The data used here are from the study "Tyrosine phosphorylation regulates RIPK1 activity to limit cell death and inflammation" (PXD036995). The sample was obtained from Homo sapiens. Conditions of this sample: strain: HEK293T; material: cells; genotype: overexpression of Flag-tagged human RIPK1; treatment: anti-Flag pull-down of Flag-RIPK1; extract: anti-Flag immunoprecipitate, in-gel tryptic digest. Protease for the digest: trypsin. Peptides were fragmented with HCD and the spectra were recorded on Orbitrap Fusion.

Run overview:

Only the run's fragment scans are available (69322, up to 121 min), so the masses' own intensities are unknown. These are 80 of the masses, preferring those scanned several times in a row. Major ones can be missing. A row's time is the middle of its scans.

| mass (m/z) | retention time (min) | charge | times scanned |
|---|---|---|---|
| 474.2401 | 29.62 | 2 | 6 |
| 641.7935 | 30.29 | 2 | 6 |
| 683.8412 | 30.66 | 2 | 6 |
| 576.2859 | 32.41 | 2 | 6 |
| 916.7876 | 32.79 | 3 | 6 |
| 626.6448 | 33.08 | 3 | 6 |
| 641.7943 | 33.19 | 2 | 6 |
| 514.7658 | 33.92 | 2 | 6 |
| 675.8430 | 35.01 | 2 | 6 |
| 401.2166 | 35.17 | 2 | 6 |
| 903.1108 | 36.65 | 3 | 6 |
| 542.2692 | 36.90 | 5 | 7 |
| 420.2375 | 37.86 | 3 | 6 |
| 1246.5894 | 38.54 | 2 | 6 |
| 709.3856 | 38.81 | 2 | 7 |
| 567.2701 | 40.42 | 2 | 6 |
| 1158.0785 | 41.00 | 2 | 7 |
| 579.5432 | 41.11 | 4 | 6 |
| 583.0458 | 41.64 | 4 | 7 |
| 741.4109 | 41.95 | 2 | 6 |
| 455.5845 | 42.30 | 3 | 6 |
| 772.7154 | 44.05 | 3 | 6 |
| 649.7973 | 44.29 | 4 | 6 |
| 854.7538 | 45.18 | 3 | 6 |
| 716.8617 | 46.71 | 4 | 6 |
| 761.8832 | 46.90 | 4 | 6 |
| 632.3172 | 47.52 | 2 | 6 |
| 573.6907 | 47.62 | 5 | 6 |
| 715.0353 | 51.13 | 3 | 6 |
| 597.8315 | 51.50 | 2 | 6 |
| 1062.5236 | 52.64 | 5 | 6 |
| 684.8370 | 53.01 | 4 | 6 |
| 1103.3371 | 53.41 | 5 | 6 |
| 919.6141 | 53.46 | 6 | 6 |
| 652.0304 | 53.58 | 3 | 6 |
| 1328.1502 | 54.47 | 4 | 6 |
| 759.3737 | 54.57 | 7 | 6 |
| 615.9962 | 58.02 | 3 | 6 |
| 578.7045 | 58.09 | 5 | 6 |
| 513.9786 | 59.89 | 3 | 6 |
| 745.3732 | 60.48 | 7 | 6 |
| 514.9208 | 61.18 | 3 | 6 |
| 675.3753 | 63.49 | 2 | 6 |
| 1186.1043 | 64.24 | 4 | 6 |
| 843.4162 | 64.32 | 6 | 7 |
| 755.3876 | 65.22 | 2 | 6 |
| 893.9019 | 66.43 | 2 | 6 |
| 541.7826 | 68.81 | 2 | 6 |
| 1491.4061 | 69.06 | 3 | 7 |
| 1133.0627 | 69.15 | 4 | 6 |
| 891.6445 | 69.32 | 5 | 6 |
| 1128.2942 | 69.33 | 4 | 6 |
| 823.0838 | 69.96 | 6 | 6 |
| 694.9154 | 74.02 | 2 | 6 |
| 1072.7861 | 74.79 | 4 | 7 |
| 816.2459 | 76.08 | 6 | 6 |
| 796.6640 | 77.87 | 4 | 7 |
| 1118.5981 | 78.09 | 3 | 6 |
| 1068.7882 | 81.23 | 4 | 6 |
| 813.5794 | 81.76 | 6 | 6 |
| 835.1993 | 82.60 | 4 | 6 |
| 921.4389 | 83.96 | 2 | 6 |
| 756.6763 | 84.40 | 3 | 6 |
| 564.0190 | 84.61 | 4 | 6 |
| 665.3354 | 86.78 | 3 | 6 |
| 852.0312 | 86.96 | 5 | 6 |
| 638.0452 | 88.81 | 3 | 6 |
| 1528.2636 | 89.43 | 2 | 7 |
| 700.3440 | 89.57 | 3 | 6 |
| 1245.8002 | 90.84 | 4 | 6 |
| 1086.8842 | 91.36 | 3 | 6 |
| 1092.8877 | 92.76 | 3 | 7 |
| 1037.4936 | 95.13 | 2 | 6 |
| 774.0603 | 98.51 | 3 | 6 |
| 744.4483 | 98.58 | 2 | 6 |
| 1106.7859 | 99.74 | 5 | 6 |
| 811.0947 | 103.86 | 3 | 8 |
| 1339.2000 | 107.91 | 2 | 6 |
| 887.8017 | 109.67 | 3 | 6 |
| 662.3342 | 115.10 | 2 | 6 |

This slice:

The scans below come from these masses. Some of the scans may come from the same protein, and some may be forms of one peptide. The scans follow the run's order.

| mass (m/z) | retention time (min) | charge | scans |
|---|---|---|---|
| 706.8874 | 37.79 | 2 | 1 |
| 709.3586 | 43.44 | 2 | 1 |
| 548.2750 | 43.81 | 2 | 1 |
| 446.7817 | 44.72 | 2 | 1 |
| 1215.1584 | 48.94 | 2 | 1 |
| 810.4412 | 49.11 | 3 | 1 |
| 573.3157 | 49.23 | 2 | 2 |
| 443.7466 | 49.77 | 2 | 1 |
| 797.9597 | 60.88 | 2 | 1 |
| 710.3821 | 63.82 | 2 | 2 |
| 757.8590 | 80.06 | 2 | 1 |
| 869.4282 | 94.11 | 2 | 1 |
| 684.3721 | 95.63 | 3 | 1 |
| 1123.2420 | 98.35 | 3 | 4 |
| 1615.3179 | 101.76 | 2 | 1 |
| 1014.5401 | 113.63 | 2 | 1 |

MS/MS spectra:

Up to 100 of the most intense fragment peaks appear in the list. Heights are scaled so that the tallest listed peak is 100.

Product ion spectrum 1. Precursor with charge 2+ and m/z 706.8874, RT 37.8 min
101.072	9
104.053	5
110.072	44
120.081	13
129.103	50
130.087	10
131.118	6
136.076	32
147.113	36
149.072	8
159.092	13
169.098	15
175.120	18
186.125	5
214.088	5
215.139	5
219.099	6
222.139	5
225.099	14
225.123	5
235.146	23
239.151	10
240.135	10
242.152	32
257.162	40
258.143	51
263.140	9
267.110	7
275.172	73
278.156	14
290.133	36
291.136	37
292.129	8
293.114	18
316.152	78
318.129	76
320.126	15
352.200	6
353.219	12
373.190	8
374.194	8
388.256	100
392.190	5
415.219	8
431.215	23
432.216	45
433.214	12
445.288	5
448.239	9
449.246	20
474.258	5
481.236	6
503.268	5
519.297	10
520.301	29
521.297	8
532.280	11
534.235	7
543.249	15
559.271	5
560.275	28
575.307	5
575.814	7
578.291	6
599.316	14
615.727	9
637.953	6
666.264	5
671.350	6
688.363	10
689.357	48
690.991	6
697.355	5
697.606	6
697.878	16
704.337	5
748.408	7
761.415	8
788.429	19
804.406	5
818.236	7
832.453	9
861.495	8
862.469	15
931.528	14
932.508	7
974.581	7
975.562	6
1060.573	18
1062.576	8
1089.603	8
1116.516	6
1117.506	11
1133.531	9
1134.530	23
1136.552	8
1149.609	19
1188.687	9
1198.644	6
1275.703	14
Labelled peaks: y1 147.113 | y7 748.408 | y8 861.495 | y9 974.581 | y10 1089.603 | y11 1188.687 | y12 1275.703 | b2 225.099 | y1-H2O 129.103 | y1-NH3 130.087 | prec-H2O++ 697.878 | imm H 110.072 | imm F 120.081
Sequences that fit:
- HSVDLIGRPFGSK, 90%

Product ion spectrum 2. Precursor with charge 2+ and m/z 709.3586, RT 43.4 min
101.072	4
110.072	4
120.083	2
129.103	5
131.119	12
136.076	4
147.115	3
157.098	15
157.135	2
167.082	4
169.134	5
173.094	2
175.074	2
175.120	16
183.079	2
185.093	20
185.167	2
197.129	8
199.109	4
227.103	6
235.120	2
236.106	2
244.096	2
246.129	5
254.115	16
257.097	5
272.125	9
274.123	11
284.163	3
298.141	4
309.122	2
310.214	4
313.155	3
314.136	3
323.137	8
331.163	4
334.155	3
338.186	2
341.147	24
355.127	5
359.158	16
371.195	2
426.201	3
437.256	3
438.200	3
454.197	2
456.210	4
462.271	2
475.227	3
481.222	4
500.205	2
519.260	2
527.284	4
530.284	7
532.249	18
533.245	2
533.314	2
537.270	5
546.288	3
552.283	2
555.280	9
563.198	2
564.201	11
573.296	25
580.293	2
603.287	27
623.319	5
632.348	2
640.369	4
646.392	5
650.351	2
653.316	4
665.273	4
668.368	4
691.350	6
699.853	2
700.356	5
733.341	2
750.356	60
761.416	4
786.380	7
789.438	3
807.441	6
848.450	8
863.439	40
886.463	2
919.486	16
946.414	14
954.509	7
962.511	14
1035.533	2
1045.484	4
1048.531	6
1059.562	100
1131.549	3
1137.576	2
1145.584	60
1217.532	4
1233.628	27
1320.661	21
Labelled peaks: y1 175.120 | y4 475.227 | y5 532.249 | y6 603.287 | y7 750.356 | y8 863.439 | y9 962.511 | y10 1059.562 | y10++ 530.284 | y12 1233.628 | y13 1320.661 | b2 185.093 | b3 272.125 | b4 359.158 | b5 456.210 | b6 555.280 | b7 668.368 | b9 886.463 | b2-H2O 167.082 | b3-H2O 254.115 | b4-H2O 341.147 | b5-H2O 438.200 | b6-H2O 537.270 | b7-H2O 650.351 | a2 157.098 | a4 331.163 | a6 527.284 | a7 640.369 | prec-H2O++ 700.356 | internal-PV-CO 169.134 | internal-SS 175.074 | internal-PV 197.129 | internal-QD 244.096 | internal-SPV 284.163 | internal-PVI 310.214 | internal-SSPV 371.195 | imm Q 101.072 | imm F 120.083
Sequences that fit:
- PSSSPVIFAGGQDR, 99%

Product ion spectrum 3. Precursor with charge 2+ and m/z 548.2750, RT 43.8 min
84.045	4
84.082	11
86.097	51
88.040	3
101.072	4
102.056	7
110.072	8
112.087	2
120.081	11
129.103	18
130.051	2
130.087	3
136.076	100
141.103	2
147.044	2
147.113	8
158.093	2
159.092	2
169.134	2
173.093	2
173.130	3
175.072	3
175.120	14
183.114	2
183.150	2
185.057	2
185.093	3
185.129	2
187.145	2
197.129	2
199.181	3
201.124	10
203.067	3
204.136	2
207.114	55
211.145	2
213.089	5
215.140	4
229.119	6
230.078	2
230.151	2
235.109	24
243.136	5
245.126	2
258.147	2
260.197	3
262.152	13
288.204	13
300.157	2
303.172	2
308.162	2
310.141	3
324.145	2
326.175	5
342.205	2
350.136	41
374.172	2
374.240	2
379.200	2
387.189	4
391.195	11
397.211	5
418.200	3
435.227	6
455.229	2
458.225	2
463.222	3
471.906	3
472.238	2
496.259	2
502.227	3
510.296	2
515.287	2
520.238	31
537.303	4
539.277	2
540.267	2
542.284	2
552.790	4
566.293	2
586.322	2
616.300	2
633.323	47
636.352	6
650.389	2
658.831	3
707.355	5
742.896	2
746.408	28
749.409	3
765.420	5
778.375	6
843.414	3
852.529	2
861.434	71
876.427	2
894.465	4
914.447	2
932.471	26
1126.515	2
Labelled peaks: y1 175.120 | y2 262.152 | y3 391.195 | y4 520.238 | y5 633.323 | y6 746.408 | y7 861.434 | y8 932.471 | b2 235.109 | b3 350.136 | b4 463.222 | y1-NH3 158.093 | y2-NH3 245.126 | y3-NH3 374.172 | y4-H2O 502.227 | y5-NH3 616.300 | y5-H2O++ 308.162 | y8-NH3++ 458.225 | a2 207.114 | a4 435.227 | internal-DL-CO 201.124 | internal-LE-CO 215.140 | internal-DL 229.119 | internal-LE 243.136 | internal-ADL 300.157 | internal-DLL 342.205 | imm E-H2O 84.045 | imm L/I 86.097 | imm D 88.040 | imm E 102.056 | imm R-NH3 112.087 | imm Y 136.076
Sequences that fit:
- YADLLEESR, 99%

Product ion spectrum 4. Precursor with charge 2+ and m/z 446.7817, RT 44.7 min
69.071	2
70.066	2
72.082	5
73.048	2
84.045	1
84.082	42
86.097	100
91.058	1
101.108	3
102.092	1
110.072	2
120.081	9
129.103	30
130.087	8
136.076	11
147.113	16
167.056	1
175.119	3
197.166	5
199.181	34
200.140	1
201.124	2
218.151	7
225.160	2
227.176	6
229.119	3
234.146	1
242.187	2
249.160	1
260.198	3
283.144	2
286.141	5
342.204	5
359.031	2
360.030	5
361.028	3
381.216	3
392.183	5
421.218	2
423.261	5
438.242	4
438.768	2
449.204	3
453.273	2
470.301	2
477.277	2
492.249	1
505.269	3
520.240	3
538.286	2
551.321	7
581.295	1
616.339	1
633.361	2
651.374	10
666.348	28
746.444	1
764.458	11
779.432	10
Labelled peaks: y1 147.113 | y2 260.198 | y3 423.261 | y5 651.374 | y6 764.458 | b2 242.187 | b4 470.301 | b5 633.361 | b6 746.444 | y1-H2O 129.103 | y1-NH3 130.087 | b2-NH3 225.160 | b4-NH3 453.273 | b5-NH3 616.339 | a1 101.108 | internal-VE-CO 201.124 | internal-VE 229.119 | internal-LVE 342.204 | internal-VEY 392.183 | internal-LVEY 505.269 | imm V 72.082 | imm E-H2O 84.045 | imm K-NH3 84.082 | imm L/I 86.097 | imm Y 136.076
Sequences that fit:
- KLVEYLK, 99%

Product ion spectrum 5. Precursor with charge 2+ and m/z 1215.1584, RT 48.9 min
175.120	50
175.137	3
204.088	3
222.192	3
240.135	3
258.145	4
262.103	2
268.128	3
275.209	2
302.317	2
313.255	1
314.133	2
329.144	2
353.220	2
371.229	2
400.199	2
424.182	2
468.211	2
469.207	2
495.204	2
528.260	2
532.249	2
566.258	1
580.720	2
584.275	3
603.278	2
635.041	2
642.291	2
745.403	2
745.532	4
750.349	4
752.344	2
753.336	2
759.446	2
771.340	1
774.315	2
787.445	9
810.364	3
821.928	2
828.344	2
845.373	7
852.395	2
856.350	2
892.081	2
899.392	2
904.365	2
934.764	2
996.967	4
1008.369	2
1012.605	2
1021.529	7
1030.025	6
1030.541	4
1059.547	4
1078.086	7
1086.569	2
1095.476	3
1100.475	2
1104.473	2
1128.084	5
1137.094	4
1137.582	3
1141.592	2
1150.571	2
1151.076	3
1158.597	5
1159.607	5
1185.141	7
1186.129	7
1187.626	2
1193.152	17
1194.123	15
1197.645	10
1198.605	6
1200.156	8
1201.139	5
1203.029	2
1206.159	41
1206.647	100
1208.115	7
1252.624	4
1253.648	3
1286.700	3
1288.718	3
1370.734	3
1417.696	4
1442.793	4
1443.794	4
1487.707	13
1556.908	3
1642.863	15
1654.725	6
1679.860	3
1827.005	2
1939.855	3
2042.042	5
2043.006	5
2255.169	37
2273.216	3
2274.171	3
Against scan 2, the neutral mass is about 1011.60 Da heavier. Recurring here: that scan's y1, y5, y6, y7 and y10. Moved by the same mass: scan 2's b4 to 1370.734 (b13 here).
Labelled peaks: y1 175.120 | y5 532.249 | y6 603.278 | y7 750.349 | y10 1059.547 | y14 1417.696 | y16 1642.863 | y16++ 821.928 | y19++ 1030.025 | y20++ 1086.569 | y21 2273.216 | y21++ 1137.094 | b3 258.145 | b4 371.229 | b7 787.445 | b9 1012.605 | b13 1370.734 | b17 1827.005 | b22 2255.169 | b22++ 1128.084 | y3-H2O 400.199 | y19-NH3 2042.042 | y19-NH3++ 1021.529 | y20-NH3++ 1078.086 | b3-H2O 240.135 | b4-H2O 353.220 | a7 759.446 | prec-H2O++ 1206.159 | prec-NH3++ 1206.647 | internal-SSS 262.103
Sequences that fit:
- GVTIPYRPKPSSSPVIFAGGQDR, 90%

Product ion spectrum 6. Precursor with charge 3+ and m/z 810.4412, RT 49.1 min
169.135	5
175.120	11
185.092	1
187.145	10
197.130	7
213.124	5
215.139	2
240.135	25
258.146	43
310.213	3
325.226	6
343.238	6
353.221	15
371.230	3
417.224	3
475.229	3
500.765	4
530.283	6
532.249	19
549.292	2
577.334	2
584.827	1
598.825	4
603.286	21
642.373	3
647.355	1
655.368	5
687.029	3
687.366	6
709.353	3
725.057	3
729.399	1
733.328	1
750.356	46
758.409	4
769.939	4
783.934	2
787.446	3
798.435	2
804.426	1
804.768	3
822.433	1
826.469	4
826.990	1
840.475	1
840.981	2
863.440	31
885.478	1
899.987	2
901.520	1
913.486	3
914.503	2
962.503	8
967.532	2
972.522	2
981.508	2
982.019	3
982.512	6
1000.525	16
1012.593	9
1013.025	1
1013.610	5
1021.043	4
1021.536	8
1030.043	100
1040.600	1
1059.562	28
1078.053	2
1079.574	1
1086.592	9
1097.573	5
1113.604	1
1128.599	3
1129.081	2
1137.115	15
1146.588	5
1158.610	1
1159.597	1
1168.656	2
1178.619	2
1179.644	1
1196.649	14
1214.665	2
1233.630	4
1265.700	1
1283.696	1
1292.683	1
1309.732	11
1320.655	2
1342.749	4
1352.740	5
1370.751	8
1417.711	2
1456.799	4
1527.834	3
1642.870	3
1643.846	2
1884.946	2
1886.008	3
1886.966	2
Same neutral mass as scan 5, at another charge and at about the same time. The peaks in common include scan 5's y6, y7, y10, y14, y16, y19++, y20++ and y21++.
Labelled peaks: y1 175.120 | y4 475.229 | y5 532.249 | y6 603.286 | y7 750.356 | y8 863.440 | y9 962.503 | y10 1059.562 | y10++ 530.283 | y11 1146.588 | y12 1233.630 | y13 1320.655 | y14 1417.711 | y14++ 709.353 | y16 1642.870 | y17++ 899.987 | y18++ 981.508 | y19++ 1030.043 | y20++ 1086.592 | y21++ 1137.115 | y21+++ 758.409 | b3 258.146 | b4 371.230 | b7 787.446 | b9 1012.593 | b12 1283.696 | b13 1370.751 | b15++ 783.934 | b16++ 840.475 | y7-NH3 733.328 | y11-H2O 1128.599 | y18-H2O++ 972.522 | y19-H2O++ 1021.043 | y19-NH3++ 1021.536 | y20-NH3++ 1078.053 | b3-H2O 240.135 | b4-H2O 353.221 | b11-NH3 1179.644 | b12-H2O 1265.700 | b13-H2O 1352.740 | a4 343.238 | a13 1342.749 | prec-H2O+++ 804.426 | prec-NH3+++ 804.768 | internal-PV-CO 169.135 | internal-PS 185.092 | internal-TI-CO 187.145 | internal-PV 197.130 | internal-TI 215.139 | internal-PVI 310.213 | internal-PYR 417.224 | internal-PYRPK 642.373 | b16++ 13C 840.981 | y18++ 13C 982.019 | y18++ 13C2 982.512
Sequences that fit:
- GVTIPYRPKPSSSPVIFAGGQDR, 99%

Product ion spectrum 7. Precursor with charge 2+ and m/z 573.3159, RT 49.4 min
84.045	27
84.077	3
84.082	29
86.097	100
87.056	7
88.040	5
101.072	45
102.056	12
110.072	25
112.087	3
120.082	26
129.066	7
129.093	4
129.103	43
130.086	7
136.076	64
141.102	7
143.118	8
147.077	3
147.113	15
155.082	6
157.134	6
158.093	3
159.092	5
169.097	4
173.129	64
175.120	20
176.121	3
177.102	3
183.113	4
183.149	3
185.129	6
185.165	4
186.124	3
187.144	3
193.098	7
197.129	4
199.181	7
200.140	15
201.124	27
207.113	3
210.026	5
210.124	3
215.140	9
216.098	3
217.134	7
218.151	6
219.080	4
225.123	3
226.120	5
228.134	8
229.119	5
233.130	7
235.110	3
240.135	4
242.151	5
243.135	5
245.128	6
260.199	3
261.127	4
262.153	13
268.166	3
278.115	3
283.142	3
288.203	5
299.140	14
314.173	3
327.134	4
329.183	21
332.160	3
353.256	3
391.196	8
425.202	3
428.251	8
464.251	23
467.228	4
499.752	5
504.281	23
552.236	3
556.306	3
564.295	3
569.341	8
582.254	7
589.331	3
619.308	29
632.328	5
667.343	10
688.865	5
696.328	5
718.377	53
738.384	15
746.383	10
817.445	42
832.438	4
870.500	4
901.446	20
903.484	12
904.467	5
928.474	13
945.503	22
Labelled peaks: y1 175.120 | y2 262.153 | y3 391.196 | y4 504.281 | y5 619.308 | y6 718.377 | y7 817.445 | y8 945.503 | b2 201.124 | b3 329.183 | b4 428.251 | y1-NH3 158.093 | y2-NH3 245.128 | y8-NH3 928.474 | y8-H2O++ 464.251 | b2-H2O 183.113 | a2 173.129 | internal-QV-CO 200.140 | internal-LE-CO 215.140 | internal-LE-H2O 225.123 | internal-QV 228.134 | internal-DL 229.119 | internal-LQ 242.151 | internal-LE 243.135 | internal-VVD 314.173 | imm E-H2O 84.045 | imm L/I 86.097 | imm D 88.040 | imm Q 101.072 | imm E 102.056 | imm R-NH3 112.087
Sequences that fit:
- SLQVVDLESR, 99%

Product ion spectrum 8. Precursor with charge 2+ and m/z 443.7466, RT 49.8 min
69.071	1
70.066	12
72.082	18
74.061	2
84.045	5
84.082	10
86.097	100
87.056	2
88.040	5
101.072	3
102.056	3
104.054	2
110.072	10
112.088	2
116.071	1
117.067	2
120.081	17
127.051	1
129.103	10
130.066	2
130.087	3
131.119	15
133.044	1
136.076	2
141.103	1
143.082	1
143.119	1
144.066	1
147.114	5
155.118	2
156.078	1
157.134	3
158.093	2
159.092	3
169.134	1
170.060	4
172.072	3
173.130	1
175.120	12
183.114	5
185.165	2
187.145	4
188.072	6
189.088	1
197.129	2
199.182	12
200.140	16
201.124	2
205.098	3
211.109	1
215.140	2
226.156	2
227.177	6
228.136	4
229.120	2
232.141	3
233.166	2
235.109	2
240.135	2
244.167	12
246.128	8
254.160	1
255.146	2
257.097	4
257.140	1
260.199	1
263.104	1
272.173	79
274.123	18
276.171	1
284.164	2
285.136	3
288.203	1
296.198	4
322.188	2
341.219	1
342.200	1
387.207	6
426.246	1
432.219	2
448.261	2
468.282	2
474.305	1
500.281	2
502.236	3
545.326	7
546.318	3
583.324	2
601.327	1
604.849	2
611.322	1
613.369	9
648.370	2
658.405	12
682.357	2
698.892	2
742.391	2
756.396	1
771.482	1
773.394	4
Labelled peaks: y1 175.120 | y2 272.173 | y5 613.369 | y6 773.394 | b2 274.123 | b3 387.207 | y1-NH3 158.093 | y2-H2O 254.160 | y2-NH3 255.146 | a2 246.128 | internal-LL-CO 199.182 | internal-LD-CO 201.124 | internal-LL 227.177 | internal-LD 229.120 | internal-C(+57.02)LLD 502.236 | imm P 70.066 | imm L/I 86.097 | imm D 88.040 | imm R-NH3 112.088 | imm C(cam) 133.044
Sequences that fit:
- LC(+57.02)LLDPR, 99%

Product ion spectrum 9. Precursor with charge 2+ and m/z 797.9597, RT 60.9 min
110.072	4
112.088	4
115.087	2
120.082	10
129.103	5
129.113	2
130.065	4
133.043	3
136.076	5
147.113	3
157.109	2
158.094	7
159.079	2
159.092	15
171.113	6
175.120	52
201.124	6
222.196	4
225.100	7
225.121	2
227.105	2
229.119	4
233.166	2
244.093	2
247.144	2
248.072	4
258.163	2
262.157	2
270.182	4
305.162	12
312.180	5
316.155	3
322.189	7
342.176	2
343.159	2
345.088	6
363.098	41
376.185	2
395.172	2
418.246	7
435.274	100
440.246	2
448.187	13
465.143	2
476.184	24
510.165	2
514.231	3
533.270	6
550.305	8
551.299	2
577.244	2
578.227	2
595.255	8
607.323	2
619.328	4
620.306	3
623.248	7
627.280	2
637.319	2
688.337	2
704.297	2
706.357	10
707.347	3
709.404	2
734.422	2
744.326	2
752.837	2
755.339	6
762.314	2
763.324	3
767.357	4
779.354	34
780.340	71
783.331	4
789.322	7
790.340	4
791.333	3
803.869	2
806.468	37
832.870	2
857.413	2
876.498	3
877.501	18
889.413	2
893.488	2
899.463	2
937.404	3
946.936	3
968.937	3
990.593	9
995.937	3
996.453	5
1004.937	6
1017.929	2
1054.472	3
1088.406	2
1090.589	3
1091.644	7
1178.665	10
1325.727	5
Labelled peaks: y1 175.120 | y7 709.404 | y8 806.468 | y9 877.501 | y10 990.593 | y11 1091.644 | y12 1178.665 | y13 1325.727 | b2 171.113 | b3 270.182 | y1-H2O 157.109 | y1-NH3 158.094 | imm H 110.072 | imm R-NH3 112.088 | imm F 120.082 | imm R 129.113
Sequences that fit:
- VAVFSTLAPGVLHGAR, 99%

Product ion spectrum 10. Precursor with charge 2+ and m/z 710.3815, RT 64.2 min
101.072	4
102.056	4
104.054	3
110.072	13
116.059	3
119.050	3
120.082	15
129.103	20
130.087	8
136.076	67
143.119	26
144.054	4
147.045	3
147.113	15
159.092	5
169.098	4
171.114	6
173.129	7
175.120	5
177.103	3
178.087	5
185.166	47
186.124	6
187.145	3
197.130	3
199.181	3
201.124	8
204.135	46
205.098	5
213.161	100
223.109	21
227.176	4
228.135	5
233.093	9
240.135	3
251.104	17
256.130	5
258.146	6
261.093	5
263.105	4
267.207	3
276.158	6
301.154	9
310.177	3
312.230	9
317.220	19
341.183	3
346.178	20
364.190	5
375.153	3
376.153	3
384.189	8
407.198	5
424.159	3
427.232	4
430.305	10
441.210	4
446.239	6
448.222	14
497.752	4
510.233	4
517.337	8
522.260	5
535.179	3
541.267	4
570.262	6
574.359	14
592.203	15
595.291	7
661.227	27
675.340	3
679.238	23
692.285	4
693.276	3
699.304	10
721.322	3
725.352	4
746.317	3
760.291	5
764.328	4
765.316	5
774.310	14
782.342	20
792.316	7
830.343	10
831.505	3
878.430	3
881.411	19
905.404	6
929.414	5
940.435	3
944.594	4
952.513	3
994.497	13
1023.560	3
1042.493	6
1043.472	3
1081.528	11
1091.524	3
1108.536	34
Labelled peaks: y1 147.113 | y2 204.135 | y3 317.220 | y4 430.305 | y5 517.337 | y6 574.359 | y7 725.352 | y11 1108.536 | b2 213.161 | b3 312.230 | y1-H2O 129.103 | y1-NH3 130.087 | y2-H2O 186.124 | a2 185.166 | internal-GSL-H2O 240.135 | internal-PAS 256.130 | internal-GSL 258.146 | internal-PASQ 384.189 | internal-PASQC(+47.98)G 592.203 | imm Q 101.072
Sequences that fit:
- LVVPASQC(+47.98)GSLIGK, 90%

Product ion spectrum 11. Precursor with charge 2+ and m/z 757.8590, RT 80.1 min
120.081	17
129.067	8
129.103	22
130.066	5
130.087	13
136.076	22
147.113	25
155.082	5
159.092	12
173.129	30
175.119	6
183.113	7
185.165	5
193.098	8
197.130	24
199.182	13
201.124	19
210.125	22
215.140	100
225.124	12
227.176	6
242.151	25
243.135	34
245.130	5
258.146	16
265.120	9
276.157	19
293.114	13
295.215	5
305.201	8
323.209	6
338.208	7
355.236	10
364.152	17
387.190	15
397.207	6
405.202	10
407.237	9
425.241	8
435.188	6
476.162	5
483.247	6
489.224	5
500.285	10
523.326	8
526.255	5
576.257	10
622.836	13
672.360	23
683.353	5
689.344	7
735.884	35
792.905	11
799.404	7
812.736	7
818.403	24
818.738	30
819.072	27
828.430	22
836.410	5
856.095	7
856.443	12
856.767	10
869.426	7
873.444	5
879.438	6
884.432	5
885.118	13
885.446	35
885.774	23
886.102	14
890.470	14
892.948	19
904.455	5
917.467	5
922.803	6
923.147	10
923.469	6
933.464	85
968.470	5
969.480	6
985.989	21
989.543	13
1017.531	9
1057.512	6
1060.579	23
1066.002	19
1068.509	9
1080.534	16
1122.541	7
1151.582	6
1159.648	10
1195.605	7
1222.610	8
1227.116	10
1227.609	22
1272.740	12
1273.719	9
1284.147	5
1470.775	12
Labelled peaks: y1 175.119 | y4 489.224 | y5 576.257 | y6 689.344 | y7 836.410 | y8 933.464 | y9 1080.534 | y10 1151.582 | y11 1222.610 | b2 293.114 | b3 364.152 | b4 435.188 | y7-H2O 818.403 | a2 265.120 | imm F 120.081 | imm Y 136.076
Sequences that fit:
- YEAAFPFLSPC(+57.02)GR, 99%

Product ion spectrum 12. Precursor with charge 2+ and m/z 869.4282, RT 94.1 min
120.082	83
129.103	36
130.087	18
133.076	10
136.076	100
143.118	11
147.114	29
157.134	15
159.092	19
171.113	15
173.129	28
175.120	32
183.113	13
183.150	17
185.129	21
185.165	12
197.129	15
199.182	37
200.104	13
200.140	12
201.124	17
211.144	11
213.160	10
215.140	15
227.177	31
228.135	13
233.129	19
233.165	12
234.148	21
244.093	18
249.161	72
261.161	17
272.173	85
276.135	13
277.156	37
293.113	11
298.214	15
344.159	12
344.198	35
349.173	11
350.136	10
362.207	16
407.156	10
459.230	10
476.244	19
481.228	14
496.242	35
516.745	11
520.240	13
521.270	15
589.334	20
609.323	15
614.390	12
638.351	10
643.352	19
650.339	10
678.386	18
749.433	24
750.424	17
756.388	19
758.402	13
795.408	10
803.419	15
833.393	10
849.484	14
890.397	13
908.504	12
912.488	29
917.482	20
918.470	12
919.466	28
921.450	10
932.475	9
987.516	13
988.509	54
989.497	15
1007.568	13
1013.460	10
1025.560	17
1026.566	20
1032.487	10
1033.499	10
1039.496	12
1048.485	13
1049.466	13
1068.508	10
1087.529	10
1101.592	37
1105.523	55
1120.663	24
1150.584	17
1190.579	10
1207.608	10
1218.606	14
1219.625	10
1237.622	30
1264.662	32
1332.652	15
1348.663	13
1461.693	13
Labelled peaks: y1 147.114 | y2 234.148 | y3 349.173 | y4 496.242 | y5 609.323 | y6 756.388 | y7 919.466 | y9 1105.523 | y10 1218.606 | y11 1332.652 | y12 1461.693 | b2 277.156 | b4 520.240 | y1-H2O 129.103 | y1-NH3 130.087 | a2 249.161 | internal-GEY 350.136 | internal-YEN 407.156 | imm F 120.082 | imm Y 136.076
Sequences that fit:
- LYENLGEYFIFDSK, 99%

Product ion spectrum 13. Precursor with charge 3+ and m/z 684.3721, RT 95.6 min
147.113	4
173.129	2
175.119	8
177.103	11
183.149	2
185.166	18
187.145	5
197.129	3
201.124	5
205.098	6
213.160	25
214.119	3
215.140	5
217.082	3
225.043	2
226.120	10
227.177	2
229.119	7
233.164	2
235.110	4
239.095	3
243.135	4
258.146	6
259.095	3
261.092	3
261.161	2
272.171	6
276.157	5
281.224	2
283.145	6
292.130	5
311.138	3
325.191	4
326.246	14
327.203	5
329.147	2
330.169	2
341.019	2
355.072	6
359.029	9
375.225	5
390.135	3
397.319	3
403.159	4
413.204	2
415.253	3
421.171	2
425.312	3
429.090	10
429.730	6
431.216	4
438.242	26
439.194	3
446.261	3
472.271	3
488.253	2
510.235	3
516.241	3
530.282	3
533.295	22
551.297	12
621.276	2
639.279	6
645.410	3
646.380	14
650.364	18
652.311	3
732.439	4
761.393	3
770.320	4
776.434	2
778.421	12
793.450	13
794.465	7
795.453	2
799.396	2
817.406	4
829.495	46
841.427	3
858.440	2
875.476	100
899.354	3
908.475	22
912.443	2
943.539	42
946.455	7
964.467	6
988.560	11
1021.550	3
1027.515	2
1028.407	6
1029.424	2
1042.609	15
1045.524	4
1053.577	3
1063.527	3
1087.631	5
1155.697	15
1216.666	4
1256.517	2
Labelled peaks: y1 175.119 | y4 551.297 | y5 650.364 | y6 778.421 | y7 875.476 | y7++ 438.242 | y8 988.560 | y9 1087.631 | y10 1216.666 | b2 205.098 | b3 292.130 | b4 421.171 | b9 964.467 | b10 1063.527 | y6-NH3 761.393 | y7-NH3 858.440 | y7-NH3++ 429.730 | b4-H2O 403.159 | b5-H2O 516.241 | b8-H2O 817.406 | b9-H2O 946.455 | b10-H2O 1045.524 | a2 177.103 | internal-PQV 325.191 | internal-SEL 330.169 | internal-LSTL 415.253 | internal-ELST 431.216 | internal-PQVY 488.253
Sequences that fit:
- GFSELSTLEVLPQVYNVR, 99%
Further peaks fit a co-eluting peptide: LVLVNPSFLLPR/2 at m/z 684.43, with b2 213.160 | y2 272.171 | b3 326.246 | b4 425.312 | y5 645.410 | y6 732.439 | y7 829.495 | y8 943.539 | y9 1042.609 | y10 1155.697

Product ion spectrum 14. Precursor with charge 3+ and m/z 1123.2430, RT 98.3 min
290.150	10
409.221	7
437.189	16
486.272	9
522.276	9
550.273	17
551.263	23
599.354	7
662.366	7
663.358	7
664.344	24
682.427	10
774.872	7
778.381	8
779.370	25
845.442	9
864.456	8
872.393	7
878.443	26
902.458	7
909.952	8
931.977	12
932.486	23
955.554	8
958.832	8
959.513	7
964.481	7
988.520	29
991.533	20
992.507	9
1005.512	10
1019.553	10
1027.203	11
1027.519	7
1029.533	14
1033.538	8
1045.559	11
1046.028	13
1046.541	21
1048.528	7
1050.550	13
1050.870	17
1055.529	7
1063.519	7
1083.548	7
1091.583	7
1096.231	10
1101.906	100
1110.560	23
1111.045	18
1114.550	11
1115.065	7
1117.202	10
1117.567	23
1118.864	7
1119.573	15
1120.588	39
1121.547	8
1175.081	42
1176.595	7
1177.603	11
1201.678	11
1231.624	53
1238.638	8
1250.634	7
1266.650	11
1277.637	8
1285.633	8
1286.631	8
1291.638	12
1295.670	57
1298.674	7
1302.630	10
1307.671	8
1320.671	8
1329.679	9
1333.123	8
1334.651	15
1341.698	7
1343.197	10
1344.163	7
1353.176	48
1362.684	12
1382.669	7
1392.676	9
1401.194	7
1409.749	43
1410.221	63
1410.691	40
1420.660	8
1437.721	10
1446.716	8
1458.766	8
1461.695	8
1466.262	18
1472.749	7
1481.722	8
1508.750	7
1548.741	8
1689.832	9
Labelled peaks: y6 682.427 | y18++ 931.977 | y19++ 988.520 | y20++ 1046.028 | y21++ 1110.560 | y22++ 1175.081 | y23++ 1231.624 | y24++ 1295.670 | y25++ 1353.176 | y27++ 1466.262 | b3 290.150 | b4 437.189 | b5 550.273 | b6 663.358 | b7 778.381 | b9 1019.553 | b11 1277.637 | b12 1392.676 | y25-H2O++ 1344.163 | y26-NH3++ 1401.194 | b5-CH4SO 486.272 | b6-CH4SO 599.354 | b25-H2O++ 1334.651 | b28-NH3++ 1481.722 | a5 522.276 | prec-CH4SO+++ 1101.906 | prec-NH3+++ 1117.567 | y18++ 13C 932.486
Sequences that fit:
- AFAM(+15.99)IIDKLEEDISSSMTNSTAASRPPVTLR, 90%
Further peaks fit a co-eluting peptide: LGEHNIDVLEGNEQFINAAKIITHPNFNGNTLDNDIM(+15.99)LIK/4 at m/z 1123.58, with b5 551.263 | b6 664.344 | b7 779.370 | b8 878.443 | b12 1291.638 | b14 1548.741

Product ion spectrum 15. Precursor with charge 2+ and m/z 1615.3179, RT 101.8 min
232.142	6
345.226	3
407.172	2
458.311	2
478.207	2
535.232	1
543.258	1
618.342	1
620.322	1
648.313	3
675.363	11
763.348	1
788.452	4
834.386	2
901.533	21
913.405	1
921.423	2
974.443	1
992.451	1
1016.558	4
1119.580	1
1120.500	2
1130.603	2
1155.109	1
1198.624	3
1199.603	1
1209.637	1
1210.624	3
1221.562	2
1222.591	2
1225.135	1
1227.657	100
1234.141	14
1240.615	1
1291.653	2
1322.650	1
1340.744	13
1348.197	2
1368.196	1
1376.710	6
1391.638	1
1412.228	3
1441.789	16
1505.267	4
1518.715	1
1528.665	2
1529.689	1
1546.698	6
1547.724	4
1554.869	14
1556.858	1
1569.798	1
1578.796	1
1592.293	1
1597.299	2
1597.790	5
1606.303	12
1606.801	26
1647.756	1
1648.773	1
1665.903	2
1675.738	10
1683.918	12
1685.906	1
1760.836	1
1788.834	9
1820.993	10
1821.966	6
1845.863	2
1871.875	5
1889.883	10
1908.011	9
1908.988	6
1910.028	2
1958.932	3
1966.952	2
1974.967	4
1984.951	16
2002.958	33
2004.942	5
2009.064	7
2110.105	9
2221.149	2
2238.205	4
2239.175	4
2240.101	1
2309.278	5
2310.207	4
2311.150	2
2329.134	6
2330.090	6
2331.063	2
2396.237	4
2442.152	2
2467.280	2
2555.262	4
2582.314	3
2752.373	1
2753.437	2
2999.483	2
Labelled peaks: y2 232.142 | y3 345.226 | y4 458.311 | y5 618.342 | y6 675.363 | y7 788.452 | y8 901.533 | y9 1016.558 | y10 1130.603 | y11 1227.657 | y12 1340.744 | y13 1441.789 | y14 1554.869 | y15 1683.918 | y16 1820.993 | y17 1908.011 | y18 2009.064 | y19 2110.105 | y20++ 1119.580 | y21++ 1155.109 | y22 2396.237 | y22++ 1198.624 | y23 2467.280 | y23++ 1234.141 | y24 2582.314 | y24++ 1291.653 | y25++ 1348.197 | y26 2752.373 | y26++ 1376.710 | y27++ 1412.228 | y28++ 1505.267 | b3 407.172 | b4 478.207 | b5 535.232 | b6 648.313 | b7 763.348 | b8 834.386 | b9 921.423 | b10 992.451 | b11 1120.500 | b12 1221.562 | b15 1546.698 | b16 1675.738 | b17 1788.834 | b18 1889.883 | b19 2002.958 | b23 2442.152 | b24 2555.262 | y11-H2O 1209.637 | y11-NH3 1210.624 | y15-H2O 1665.903 | y20-NH3 2221.149 | y23-H2O++ 1225.135 | y26-NH3++ 1368.196 | b10-H2O 974.443 | b14-H2O 1391.638 | b15-NH3 1529.689 | b18-H2O 1871.875 | b19-H2O 1984.951 | a6 620.322 | a16 1647.756 | a17 1760.836 | a19 1974.967 | prec-H2O++ 1606.303 | prec-NH3++ 1606.801 | a16 13C 1648.773
Sequences that fit:
- GYWAGLDASAQTTSHELTIPNDLIGC(+57.02)IIGR, 99%

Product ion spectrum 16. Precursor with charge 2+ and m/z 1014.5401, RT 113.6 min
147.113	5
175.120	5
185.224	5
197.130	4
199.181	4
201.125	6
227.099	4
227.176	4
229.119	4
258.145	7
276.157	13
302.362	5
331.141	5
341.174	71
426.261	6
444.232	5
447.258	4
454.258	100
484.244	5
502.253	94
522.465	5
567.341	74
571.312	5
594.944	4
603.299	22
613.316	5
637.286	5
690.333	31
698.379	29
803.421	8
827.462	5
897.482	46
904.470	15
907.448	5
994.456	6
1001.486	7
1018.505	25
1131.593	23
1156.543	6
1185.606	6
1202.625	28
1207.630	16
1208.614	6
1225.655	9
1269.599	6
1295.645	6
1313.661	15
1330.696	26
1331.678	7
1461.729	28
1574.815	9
Labelled peaks: no assignments
Sequences that fit: no peptide assigned

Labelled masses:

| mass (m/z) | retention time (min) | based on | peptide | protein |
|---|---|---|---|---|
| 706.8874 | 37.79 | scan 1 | HSVDLIGRPFGSK | TRMT61A |
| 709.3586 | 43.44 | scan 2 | PSSSPVIFAGGQDR | PCBP2 |
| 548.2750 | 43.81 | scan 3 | YADLLEESR | TXLNG |
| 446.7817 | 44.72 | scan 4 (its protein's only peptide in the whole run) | KLVEYLK | UGT1A7 (or a close relative) (rests on one peptide) |
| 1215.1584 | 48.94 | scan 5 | GVTIPYRPKPSSSPVIFAGGQDR | PCBP2 |
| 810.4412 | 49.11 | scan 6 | GVTIPYRPKPSSSPVIFAGGQDR | PCBP2 |
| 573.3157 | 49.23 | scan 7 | SLQVVDLESR | WDR73 |
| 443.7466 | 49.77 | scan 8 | LC(+57.02)LLDPR | WDR73 |
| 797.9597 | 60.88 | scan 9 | VAVFSTLAPGVLHGAR | WDR73 |
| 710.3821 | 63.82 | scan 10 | LVVPASQC(+47.98)GSLIGK | PCBP2 (or a close relative) |
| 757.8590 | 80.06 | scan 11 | YEAAFPFLSPC(+57.02)GR | C8orf82 |
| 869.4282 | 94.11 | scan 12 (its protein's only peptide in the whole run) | LYENLGEYFIFDSK | DIAPH2 (rests on one peptide) |
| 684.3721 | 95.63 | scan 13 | GFSELSTLEVLPQVYNVR | TRMT61A |
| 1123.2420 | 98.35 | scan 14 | AFAM(+15.99)IIDKLEEDISSSMTNSTAASRPPVTLR | PCBP2 |
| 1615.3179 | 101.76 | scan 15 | GYWAGLDASAQTTSHELTIPNDLIGC(+57.02)IIGR | a variant or close relative of PCBP2 |
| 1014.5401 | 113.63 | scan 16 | unlabelled | - |

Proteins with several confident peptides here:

- Scans 1 and 13: 2 peptides of tRNA (adenine(58)-N(1))-methyltransferase catalytic subunit TRMT61A (TRMT61A, Q96FX7). These scans cover residues 45-57 and 224-241 of its 289 residues.
- Scans 2, 5, 6, 10, 14 and 15: 5 peptides of Poly(rC)-binding protein 2 (PCBP2, Q15366) or of its close relatives.
- Scans 7, 8 and 9: 3 peptides of Integrator complex assembly factor WDR73 (WDR73, Q6P4I2). These scans cover residues 139-154, 157-166 and 250-256 of its 378 residues.